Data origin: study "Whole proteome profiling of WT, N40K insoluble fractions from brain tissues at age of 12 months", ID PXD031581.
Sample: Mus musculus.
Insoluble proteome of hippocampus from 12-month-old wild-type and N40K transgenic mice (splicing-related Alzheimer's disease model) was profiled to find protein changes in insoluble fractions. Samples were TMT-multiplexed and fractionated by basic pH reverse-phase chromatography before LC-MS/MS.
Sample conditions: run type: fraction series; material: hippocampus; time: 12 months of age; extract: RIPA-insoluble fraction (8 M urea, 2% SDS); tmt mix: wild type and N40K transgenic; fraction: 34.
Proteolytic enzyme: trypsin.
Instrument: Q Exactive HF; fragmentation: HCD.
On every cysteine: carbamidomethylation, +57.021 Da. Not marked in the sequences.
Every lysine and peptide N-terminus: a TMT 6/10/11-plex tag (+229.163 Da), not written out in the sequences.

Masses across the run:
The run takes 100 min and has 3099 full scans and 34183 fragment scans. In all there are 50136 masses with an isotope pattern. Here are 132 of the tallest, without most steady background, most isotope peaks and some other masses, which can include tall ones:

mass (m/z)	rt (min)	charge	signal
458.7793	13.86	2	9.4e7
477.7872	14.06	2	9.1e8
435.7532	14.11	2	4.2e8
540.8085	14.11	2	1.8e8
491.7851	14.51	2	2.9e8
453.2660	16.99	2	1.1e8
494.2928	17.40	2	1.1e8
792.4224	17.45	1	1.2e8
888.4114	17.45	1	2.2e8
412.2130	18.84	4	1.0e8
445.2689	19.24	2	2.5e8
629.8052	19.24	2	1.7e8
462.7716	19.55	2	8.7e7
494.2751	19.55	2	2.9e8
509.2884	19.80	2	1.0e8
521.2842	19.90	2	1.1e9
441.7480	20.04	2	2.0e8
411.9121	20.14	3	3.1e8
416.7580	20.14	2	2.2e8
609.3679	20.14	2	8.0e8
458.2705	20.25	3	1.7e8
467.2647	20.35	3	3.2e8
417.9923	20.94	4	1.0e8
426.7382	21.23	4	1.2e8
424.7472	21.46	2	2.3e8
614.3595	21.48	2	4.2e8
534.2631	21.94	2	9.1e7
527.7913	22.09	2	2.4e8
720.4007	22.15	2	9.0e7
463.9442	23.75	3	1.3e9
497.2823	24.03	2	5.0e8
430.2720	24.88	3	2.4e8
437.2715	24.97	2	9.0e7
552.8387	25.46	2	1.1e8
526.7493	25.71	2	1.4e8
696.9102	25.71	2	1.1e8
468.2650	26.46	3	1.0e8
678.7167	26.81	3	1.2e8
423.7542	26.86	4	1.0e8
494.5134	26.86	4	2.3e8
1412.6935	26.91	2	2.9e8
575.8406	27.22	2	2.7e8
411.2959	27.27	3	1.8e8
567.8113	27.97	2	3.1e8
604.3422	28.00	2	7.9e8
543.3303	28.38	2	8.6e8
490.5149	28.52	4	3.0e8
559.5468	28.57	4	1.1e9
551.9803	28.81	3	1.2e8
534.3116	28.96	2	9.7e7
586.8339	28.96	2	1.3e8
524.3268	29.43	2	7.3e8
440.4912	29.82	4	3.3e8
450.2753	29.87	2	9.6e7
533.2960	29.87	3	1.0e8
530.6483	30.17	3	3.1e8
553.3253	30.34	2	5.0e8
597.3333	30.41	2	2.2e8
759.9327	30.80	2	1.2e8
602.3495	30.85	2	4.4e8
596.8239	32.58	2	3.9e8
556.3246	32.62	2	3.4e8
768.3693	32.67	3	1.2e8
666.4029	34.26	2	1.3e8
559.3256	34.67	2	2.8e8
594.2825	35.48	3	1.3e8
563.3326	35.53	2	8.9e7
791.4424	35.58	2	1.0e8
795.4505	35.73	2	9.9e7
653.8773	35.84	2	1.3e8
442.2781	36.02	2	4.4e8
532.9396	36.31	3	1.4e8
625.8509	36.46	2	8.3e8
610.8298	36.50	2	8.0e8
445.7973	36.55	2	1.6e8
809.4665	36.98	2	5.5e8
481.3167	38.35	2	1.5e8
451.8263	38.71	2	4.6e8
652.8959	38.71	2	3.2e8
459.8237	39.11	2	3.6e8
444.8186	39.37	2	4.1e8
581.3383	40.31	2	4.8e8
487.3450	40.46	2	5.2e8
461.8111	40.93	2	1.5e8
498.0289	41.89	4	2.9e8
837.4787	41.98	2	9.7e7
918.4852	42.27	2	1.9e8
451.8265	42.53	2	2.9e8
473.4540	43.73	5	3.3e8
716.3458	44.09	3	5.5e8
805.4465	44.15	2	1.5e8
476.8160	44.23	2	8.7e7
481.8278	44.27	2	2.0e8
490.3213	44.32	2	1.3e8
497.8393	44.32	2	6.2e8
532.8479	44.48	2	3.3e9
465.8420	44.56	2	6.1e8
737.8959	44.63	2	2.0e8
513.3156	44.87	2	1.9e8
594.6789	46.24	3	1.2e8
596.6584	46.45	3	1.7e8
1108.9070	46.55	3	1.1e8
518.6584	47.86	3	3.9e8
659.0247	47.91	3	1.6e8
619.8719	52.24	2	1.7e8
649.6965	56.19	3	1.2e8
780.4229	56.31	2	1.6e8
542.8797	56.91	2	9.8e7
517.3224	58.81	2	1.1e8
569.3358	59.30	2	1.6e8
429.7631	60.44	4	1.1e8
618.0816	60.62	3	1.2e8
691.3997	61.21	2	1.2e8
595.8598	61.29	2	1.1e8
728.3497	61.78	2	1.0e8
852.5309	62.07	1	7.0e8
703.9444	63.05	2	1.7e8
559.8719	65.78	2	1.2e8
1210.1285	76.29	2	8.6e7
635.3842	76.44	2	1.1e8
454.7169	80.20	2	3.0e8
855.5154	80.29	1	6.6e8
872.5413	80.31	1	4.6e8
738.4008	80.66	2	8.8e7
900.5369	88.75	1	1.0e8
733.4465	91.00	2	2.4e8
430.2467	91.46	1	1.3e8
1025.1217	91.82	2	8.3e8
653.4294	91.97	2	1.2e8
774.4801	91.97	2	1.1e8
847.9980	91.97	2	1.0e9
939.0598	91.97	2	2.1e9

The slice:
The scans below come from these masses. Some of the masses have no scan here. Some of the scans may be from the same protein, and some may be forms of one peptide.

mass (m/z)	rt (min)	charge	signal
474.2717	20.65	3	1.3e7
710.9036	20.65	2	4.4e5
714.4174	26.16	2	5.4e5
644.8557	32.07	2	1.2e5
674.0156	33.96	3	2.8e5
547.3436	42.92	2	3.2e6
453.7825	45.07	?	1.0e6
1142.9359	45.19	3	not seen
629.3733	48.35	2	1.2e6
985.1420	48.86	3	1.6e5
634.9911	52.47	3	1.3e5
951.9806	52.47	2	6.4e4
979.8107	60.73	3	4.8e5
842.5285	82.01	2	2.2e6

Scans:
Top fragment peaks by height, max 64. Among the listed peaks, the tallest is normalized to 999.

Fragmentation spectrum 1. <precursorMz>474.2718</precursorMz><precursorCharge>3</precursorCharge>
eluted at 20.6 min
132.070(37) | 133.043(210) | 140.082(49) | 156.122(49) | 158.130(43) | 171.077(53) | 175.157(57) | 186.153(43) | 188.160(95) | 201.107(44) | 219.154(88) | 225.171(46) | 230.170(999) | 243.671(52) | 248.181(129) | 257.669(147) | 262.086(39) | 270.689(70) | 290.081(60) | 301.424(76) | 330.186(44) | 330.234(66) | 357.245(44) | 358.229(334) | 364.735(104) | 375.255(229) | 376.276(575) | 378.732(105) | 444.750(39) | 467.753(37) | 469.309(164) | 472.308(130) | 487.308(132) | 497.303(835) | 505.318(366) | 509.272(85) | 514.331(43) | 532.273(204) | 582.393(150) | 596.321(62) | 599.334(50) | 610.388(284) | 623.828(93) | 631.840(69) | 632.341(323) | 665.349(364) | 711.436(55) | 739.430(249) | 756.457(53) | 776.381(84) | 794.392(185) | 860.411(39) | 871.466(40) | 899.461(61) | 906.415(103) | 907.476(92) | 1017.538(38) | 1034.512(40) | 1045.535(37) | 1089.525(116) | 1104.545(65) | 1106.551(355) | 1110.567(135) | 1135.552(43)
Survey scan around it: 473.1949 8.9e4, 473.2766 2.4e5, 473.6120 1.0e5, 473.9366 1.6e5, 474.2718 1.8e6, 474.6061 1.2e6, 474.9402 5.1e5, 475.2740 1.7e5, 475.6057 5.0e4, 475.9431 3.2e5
Peptide call: QRLECEK, probability 0.99
From: Desmoplakin (Dsp, E9Q557)
Fragment matches:
  133.043 immonium C(cam)
  230.170 cleaved tag
  257.669 b2^2+
  262.086 int(EC-CO)
  290.081 int(EC)
  330.234 a1
  358.229 b1
  376.276 y1
  378.732 b4^2+
  487.308 y2-H2O
  497.303 b2-NH3
  505.318 y2
  514.331 b2
  610.388 b3-NH3
  665.349 y3
  739.430 b4-NH3
  756.457 b4
  776.381 y4-H2O
  794.392 y4
  899.461 b5-NH3
  907.476 y5
  1017.538 a6
  1045.535 b6

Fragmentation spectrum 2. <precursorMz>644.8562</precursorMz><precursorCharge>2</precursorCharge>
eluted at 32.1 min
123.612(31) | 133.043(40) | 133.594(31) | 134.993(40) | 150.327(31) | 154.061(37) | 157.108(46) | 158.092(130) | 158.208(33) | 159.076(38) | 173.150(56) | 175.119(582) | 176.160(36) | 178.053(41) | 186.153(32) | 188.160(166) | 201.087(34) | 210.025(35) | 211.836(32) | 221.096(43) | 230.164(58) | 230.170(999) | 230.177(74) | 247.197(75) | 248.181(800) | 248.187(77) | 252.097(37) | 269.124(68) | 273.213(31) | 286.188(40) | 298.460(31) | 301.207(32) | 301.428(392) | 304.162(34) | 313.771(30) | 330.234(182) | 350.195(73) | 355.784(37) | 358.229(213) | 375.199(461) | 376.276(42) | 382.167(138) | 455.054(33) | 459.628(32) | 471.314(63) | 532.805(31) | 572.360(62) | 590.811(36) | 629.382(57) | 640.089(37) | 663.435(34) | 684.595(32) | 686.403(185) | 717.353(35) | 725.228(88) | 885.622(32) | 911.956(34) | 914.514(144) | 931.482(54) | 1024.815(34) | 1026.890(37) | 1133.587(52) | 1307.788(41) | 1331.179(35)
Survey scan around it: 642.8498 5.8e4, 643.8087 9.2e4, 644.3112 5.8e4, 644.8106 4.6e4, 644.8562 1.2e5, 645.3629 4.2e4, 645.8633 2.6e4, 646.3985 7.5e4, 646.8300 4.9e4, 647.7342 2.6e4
Peptide call: QLTGGLDAER, probability 0.99
From: Eukaryotic translation initiation factor 4 gamma 3 (Eif4g3, Q80XI3)
Fragment matches:
  157.108 y1-H2O
  158.092 y1-NH3
  175.119 y1
  230.170 cleaved tag
  304.162 y2
  330.234 a1
  358.229 b1
  375.199 y3
  471.314 b2
  572.360 b3
  629.382 b4
  686.403 b5
  717.353 y7
  914.514 b7
  931.482 y9

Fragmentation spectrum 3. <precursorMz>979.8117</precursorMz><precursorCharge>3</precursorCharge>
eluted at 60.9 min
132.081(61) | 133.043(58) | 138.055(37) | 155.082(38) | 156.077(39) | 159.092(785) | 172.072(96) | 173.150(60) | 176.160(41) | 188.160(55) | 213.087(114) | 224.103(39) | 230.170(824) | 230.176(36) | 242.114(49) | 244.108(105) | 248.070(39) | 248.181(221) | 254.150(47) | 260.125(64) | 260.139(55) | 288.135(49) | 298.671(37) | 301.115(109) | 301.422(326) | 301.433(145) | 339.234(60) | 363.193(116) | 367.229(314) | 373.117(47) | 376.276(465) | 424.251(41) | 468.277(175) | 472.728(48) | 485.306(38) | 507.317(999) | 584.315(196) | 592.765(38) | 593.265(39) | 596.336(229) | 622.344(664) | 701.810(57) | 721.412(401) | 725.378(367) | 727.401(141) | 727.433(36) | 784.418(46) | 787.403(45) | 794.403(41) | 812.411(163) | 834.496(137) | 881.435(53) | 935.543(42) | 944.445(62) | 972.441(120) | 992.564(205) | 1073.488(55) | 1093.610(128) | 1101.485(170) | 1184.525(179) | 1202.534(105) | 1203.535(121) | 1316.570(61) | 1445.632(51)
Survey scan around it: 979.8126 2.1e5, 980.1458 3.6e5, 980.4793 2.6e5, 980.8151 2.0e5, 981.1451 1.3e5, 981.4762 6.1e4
Peptide call: HTQESCETWGVNGETGTLVDMK, probability 0.99
From: T-complex protein 1 subunit gamma (Cct3, P80318)
Fragment matches:
  133.043 immonium C(cam)
  159.092 immonium W
  172.072 int(NG)
  230.170 cleaved tag
  242.114 int(TGT-H2O)
  244.108 int(WG)
  248.070 int(SC)
  260.125 int(TGT)
  260.139 int(TW-CO)
  288.135 int(TW)
  298.671 b3^2+
  301.115 int(NGE)
  339.234 a1
  363.193 b4^2+
  367.229 b1
  376.276 y1
  468.277 b2
  507.317 y2
  592.765 b8-H2O^2+
  593.265 b8-H2O^2+ 13C
  596.336 b3
  622.344 y3
  721.412 y4
  725.378 b4
  784.418 a5
  794.403 b5-H2O
  812.411 b5
  834.496 y5
  935.543 y6
  944.445 a6
  972.441 b6
  992.564 y7
  1073.488 a7
  1093.610 y8
  1101.485 b7
  1184.525 b8-H2O
  1202.534 b8
  1203.535 b8 13C
  1445.632 b10

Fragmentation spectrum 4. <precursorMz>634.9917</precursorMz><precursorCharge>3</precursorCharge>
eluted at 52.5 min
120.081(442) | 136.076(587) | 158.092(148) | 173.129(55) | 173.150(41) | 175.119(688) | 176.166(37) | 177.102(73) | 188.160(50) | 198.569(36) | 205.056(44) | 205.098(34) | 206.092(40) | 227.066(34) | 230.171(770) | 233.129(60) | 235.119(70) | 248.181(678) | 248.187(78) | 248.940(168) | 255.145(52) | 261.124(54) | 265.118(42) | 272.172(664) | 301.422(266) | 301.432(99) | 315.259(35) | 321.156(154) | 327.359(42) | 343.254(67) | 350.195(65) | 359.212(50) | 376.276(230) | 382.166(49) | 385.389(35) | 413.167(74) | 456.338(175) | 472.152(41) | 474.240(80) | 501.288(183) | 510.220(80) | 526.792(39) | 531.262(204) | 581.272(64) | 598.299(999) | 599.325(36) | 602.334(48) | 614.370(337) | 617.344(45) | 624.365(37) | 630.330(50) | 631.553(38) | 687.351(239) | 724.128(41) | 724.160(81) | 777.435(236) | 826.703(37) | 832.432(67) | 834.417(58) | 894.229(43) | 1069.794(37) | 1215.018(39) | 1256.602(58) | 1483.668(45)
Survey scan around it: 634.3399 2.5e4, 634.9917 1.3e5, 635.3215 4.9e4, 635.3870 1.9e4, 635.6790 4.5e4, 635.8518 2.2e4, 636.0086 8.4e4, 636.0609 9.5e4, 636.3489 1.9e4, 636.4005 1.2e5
Peptide call: EDGVGFSIRDPYYR, probability 0.99
From: Kinesin-like protein KIF21B (Kif21b, Q9QXL1)
Fragment matches:
  120.081 immonium F
  136.076 immonium Y
  158.092 y1-NH3
  175.119 y1
  177.102 int(GF-CO)
  205.098 int(GF)
  230.171 cleaved tag
  233.129 int(PY-CO)
  261.124 int(PY)
  321.156 y2-NH3
  359.212 b1
  474.240 b2
  531.262 b3
  581.272 y4-NH3
  598.299 y4
  602.334 a4
  630.330 b4
  687.351 b5
  834.417 b6
  1256.602 y10-NH3

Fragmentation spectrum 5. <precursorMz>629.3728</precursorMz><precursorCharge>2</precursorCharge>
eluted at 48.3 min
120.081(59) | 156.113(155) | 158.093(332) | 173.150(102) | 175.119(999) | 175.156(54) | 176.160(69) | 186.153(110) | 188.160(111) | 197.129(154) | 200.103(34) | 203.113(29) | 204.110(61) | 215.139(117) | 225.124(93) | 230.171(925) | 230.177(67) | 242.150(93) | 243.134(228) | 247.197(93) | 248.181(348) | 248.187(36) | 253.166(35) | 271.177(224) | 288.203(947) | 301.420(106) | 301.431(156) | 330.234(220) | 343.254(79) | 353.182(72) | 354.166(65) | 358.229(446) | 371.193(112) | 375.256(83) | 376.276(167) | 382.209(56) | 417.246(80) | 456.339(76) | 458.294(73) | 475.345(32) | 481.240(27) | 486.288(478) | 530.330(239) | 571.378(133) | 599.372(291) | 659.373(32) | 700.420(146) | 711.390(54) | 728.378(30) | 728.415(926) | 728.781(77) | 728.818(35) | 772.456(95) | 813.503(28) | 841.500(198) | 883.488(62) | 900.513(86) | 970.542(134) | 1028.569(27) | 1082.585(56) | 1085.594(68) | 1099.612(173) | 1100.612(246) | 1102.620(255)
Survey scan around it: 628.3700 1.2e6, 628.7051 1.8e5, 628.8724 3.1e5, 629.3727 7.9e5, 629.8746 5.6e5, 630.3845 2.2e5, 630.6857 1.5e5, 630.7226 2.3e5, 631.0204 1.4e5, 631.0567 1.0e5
Peptide call: QQLEIELR, probability 0.99
From: Desmoplakin (Dsp, E9Q557)
Fragment matches:
  158.093 y1-NH3
  175.119 y1
  215.139 int(LE-CO)
  225.124 int(LE-H2O)
  230.171 cleaved tag
  242.150 int(QL)
  243.134 int(LE)
  271.177 y2-NH3
  288.203 y2
  330.234 a1
  353.182 int(QLE-H2O)
  358.229 b1
  371.193 int(QLE)
  417.246 y3
  458.294 a2
  486.288 b2
  530.330 y4
  571.378 a3
  599.372 b3
  659.373 y5
  700.420 a4
  711.390 b4-NH3
  728.415 b4
  772.456 y6
  813.503 a5
  841.500 b5
  883.488 y7-NH3
  900.513 y7
  970.542 b6

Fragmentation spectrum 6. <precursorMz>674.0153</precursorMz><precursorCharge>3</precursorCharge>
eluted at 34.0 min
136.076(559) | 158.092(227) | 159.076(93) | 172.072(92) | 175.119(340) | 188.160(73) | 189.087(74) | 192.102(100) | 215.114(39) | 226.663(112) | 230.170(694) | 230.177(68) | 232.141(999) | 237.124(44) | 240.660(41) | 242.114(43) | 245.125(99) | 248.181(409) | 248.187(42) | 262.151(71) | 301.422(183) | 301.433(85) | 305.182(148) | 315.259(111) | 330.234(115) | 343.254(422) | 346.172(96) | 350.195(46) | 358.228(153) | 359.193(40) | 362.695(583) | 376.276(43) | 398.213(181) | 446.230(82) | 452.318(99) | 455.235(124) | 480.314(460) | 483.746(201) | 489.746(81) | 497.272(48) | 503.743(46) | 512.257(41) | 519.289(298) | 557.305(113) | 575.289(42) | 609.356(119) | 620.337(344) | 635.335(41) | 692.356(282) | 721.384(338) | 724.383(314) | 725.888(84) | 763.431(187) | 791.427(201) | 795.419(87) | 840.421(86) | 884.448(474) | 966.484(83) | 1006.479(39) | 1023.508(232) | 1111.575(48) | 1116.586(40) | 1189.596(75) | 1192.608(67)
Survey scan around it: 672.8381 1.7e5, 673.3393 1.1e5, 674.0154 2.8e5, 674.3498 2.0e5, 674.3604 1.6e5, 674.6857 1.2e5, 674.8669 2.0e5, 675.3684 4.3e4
Peptide call: IHEDANGGIYTTGVTSR, probability 0.99
From: Kinesin-like protein KIF21B (Kif21b, Q9QXL1)
Fragment matches:
  136.076 immonium Y
  158.092 y1-NH3
  159.076 int(TG)
  172.072 int(NG)
  175.119 y1
  189.087 int(TS)
  230.170 cleaved tag
  240.660 b2^2+
  245.125 y2-NH3
  262.151 y2
  305.182 b3^2+
  315.259 a1
  343.254 b1
  346.172 y3-NH3
  359.193 int(TTGV)
  362.695 b4^2+
  398.213 b5^2+
  446.230 b6-H2O^2+
  452.318 a2
  455.235 b6^2+
  480.314 b2
  483.746 b7^2+
  503.743 b8-NH3^2+
  512.257 b8^2+
  519.289 y5
  609.356 b3
  620.337 y6
  721.384 y7
  724.383 b4
  795.419 b5
  884.448 y8
  966.484 b7
  1006.479 b8-NH3
  1023.508 b8
  1111.575 y11

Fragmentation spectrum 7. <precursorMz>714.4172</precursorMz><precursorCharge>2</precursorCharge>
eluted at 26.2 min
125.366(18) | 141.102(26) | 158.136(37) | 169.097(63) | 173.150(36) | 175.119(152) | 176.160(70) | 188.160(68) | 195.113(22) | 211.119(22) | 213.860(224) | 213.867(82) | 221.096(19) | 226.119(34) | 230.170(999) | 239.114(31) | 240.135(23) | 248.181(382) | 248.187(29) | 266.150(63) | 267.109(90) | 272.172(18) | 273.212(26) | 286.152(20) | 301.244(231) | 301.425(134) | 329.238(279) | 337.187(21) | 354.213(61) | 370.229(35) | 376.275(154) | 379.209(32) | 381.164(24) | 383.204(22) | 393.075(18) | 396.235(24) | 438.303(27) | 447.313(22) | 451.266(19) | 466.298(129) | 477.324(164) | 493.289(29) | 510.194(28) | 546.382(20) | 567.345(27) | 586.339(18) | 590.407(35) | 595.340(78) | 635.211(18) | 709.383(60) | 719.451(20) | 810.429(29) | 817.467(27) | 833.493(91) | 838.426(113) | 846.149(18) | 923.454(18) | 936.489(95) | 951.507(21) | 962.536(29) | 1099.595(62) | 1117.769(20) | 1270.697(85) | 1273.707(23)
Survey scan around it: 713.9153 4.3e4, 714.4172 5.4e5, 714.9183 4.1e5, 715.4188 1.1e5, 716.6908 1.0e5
Peptide call: VHENEITK, probability 0.99
From: Decorin (Dcn, P28654)
Fragment matches:
  230.170 cleaved tag
  301.244 a1
  329.238 b1
  376.275 y1
  438.303 a2
  466.298 b2
  477.324 y2
  510.194 int(HENE)
  567.345 a3
  590.407 y3
  595.340 b3
  709.383 b4
  719.451 y4
  810.429 a5
  833.493 y5
  838.426 b5
  951.507 b6
  962.536 y6
  1099.595 y7

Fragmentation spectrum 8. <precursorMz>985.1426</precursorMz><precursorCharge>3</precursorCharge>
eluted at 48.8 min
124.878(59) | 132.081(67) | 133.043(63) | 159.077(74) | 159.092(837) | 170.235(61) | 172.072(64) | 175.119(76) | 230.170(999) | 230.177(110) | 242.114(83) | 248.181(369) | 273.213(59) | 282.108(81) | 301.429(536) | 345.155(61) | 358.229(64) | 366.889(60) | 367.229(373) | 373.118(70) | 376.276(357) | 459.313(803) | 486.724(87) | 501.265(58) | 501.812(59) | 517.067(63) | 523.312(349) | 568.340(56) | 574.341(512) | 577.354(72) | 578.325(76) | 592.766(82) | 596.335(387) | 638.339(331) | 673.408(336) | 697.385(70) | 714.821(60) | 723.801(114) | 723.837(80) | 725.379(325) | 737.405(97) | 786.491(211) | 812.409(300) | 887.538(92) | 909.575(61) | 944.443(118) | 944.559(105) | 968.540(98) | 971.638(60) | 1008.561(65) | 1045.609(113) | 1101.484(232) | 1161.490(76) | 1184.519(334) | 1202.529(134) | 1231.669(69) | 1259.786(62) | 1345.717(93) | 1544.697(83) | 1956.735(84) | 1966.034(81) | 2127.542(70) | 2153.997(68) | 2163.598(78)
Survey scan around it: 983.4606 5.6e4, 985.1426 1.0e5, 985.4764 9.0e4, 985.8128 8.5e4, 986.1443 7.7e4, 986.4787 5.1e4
Against scan 3, this peptide measures about 15.99 Da heavier. The peaks in common include that scan's b1, b3, b4, b5, b7, b8 and y1. Moved by the same mass: scan 3's y2 to 523.312, y3 to 638.339, y4 to 737.405, y7 to 1008.561.
Peptide call: HTQESCETWGVNGETGTLVDM(+15.99)K, probability 0.99
From: T-complex protein 1 subunit gamma (Cct3, P80318)
Fragment matches:
  133.043 immonium C(cam)
  159.077 int(TG)
  159.092 immonium W
  172.072 int(NG)
  230.170 cleaved tag
  345.155 int(TWG)
  367.229 b1
  376.276 y1
  459.313 y2-CH4SO
  486.724 b6^2+
  523.312 y2
  568.340 a3
  574.341 y3-CH4SO
  578.325 b3-H2O
  592.766 b8-H2O^2+
  596.335 b3
  638.339 y3
  673.408 y4-CH4SO
  697.385 a4
  725.379 b4
  737.405 y4
  786.491 y5-CH4SO
  812.409 b5
  887.538 y6-CH4SO
  944.559 y7-CH4SO
  1008.561 y7
  1045.609 y8-CH4SO
  1101.484 b7
  1184.519 b8-H2O
  1202.529 b8
  1231.669 y10-CH4SO
  1345.717 y11-CH4SO
  1544.697 b11

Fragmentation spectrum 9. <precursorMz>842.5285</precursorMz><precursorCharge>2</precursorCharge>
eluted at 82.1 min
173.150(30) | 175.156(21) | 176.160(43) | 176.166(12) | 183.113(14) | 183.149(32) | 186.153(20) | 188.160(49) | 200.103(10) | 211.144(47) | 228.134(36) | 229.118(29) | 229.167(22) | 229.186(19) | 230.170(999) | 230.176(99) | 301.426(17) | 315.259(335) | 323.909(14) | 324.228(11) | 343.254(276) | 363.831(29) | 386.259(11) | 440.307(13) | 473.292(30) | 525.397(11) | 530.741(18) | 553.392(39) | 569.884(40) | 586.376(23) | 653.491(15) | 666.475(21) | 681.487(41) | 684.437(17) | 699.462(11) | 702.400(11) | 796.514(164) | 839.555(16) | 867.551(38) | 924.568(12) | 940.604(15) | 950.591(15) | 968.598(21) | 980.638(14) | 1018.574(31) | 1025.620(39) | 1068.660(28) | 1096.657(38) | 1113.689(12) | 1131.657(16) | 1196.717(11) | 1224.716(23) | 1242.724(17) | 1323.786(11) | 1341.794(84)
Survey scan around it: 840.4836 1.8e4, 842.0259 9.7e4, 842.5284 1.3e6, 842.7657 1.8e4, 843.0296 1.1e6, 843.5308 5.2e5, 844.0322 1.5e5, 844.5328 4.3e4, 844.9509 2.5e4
Peptide call: IPLIKN(+0.98)ATGAQV, probability 0.99
From: Flotillin-2 (Flot2, Q60634)
Fragment matches:
  228.134 y2-H2O
  229.118 y2-NH3
  230.170 cleaved tag
  315.259 a1
  324.228 int(PLI)
  343.254 b1
  440.307 b2
  525.397 a3
  553.392 b3
  569.884 b6^2+
  586.376 int(IKN(+0.98))
  666.475 b4
  681.487 int(PLIK)
  684.437 b9^2+
  699.462 int(LIKN(+0.98))
  796.514 int(PLIKN(+0.98))
  867.551 int(PLIKN(+0.98)A)
  1018.574 y8
  1131.657 y9
  1323.786 y11-H2O
  1341.794 y11

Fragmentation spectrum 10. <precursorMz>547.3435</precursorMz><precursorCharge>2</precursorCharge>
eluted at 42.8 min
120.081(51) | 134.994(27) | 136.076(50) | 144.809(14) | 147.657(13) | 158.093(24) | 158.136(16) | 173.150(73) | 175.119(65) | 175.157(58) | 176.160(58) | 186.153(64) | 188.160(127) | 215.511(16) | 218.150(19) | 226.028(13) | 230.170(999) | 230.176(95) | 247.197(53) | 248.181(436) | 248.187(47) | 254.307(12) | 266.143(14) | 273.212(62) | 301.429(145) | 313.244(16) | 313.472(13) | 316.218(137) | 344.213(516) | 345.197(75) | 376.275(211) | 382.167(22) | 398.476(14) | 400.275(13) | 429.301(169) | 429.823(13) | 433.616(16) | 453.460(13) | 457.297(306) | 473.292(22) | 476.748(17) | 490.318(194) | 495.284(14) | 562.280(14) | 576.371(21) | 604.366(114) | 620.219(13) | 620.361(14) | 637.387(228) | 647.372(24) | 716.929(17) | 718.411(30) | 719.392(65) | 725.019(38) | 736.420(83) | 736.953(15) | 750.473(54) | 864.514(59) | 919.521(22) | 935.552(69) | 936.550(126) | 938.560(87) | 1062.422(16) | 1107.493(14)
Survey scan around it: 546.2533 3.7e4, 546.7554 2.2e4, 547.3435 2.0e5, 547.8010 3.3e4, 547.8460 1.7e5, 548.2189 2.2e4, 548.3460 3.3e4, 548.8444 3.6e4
Peptide call: LGGGGFK, probability 0.45 / other, probability 0.55
From: Oligodendrocyte transcription factor 2 (Olig2, Q9EQW6), if the peptide is right
Fragment matches:
  120.081 immonium F
  230.170 cleaved tag
  376.275 y1
  400.275 b2
  429.301 a3
  457.297 b3
  620.361 y4-NH3
  637.387 y4
  718.411 b6

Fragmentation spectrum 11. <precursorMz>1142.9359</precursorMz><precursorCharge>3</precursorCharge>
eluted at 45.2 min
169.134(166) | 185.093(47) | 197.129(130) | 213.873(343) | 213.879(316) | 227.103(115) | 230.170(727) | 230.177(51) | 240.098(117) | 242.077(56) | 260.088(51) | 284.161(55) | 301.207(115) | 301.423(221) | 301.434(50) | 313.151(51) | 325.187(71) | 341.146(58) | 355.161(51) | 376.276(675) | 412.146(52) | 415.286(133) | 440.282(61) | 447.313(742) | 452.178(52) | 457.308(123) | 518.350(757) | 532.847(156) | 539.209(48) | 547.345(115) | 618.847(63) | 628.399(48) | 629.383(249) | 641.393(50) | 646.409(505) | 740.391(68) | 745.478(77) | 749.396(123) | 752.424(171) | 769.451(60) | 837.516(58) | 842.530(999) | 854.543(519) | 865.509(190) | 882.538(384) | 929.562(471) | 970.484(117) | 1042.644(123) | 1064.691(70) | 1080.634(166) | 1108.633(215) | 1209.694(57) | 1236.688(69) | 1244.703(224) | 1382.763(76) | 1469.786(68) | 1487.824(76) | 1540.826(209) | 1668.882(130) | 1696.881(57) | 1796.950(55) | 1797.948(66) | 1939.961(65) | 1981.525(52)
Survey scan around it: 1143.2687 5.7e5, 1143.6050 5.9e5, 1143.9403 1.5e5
Peptide call: ARPSQLPEQSSSAQQN(+0.98)GSVSDISPVQAAK, probability 0.85 / other, probability 0.15
From: Kinesin-like protein KIF2A (Kif2a, P28740)
Fragment matches:
  169.134 int(PV-CO)
  185.093 int(PS)
  197.129 int(PV)
  227.103 int(PE)
  230.170 cleaved tag
  242.077 int(N(+0.98)GS-H2O)
  260.088 int(N(+0.98)GS)
  284.161 int(SPV)
  301.207 b1
  313.151 int(PSQ)
  325.187 int(PVQ)
  355.161 int(PEQ)
  376.276 y1
  440.282 b2-NH3
  447.313 y2
  457.308 b2
  518.350 y3
  618.847 b9^2+
  628.399 y4-H2O
  629.383 y4-NH3
  641.393 b4
  646.409 y4
  740.391 b12-H2O^2+
  745.478 y5
  749.396 b12^2+
  752.424 b5-NH3
  769.451 b5
  842.530 y6
  854.543 a6
  865.509 b6-NH3
  882.538 b6
  929.562 y7
  970.484 b16^2+
  1042.644 y8
  1080.634 a8
  1108.633 b8
  1236.688 b9
  1244.703 y10
  1487.824 y13
  1668.882 a14
  1696.881 b14
  1939.961 b16

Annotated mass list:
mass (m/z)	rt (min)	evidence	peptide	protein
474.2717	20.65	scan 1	QRLECEK	Dsp
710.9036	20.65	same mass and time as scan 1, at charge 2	QRLECEK	Dsp
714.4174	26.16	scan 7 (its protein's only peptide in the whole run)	VHENEITK	Dcn (rests on one peptide)
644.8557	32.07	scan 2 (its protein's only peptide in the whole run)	QLTGGLDAER	Eif4g3 (rests on one peptide)
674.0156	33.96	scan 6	IHEDANGGIYTTGVTSR	Kif21b
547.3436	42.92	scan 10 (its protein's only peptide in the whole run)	LGGGGFK (only a guess)	Olig2, if the peptide is right (rests on one peptide)
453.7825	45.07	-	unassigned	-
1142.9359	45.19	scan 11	ARPSQLPEQSSSAQQN(+0.98)GSVSDISPVQAAK	Kif2a
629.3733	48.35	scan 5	QQLEIELR	Dsp
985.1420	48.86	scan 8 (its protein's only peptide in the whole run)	HTQESCETWGVNGETGTLVDM(+15.99)K	Cct3 (rests on one peptide)
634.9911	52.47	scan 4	EDGVGFSIRDPYYR	Kif21b
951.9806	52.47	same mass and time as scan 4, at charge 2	EDGVGFSIRDPYYR	Kif21b
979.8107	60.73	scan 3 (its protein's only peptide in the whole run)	HTQESCETWGVNGETGTLVDMK	Cct3 (rests on one peptide)
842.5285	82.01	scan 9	IPLIKN(+0.98)ATGAQV	Flot2

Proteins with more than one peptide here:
- Scans 1 and 5: 2 peptides of Desmoplakin (Dsp, E9Q557). These scans cover residues 1457-1464 and 1863-1869 of its 2883 residues.
- Scans 4 and 6: 2 peptides of Kinesin-like protein KIF21B (Kif21b, Q9QXL1). These scans cover residues 176-192 and 1177-1190 of its 1668 residues.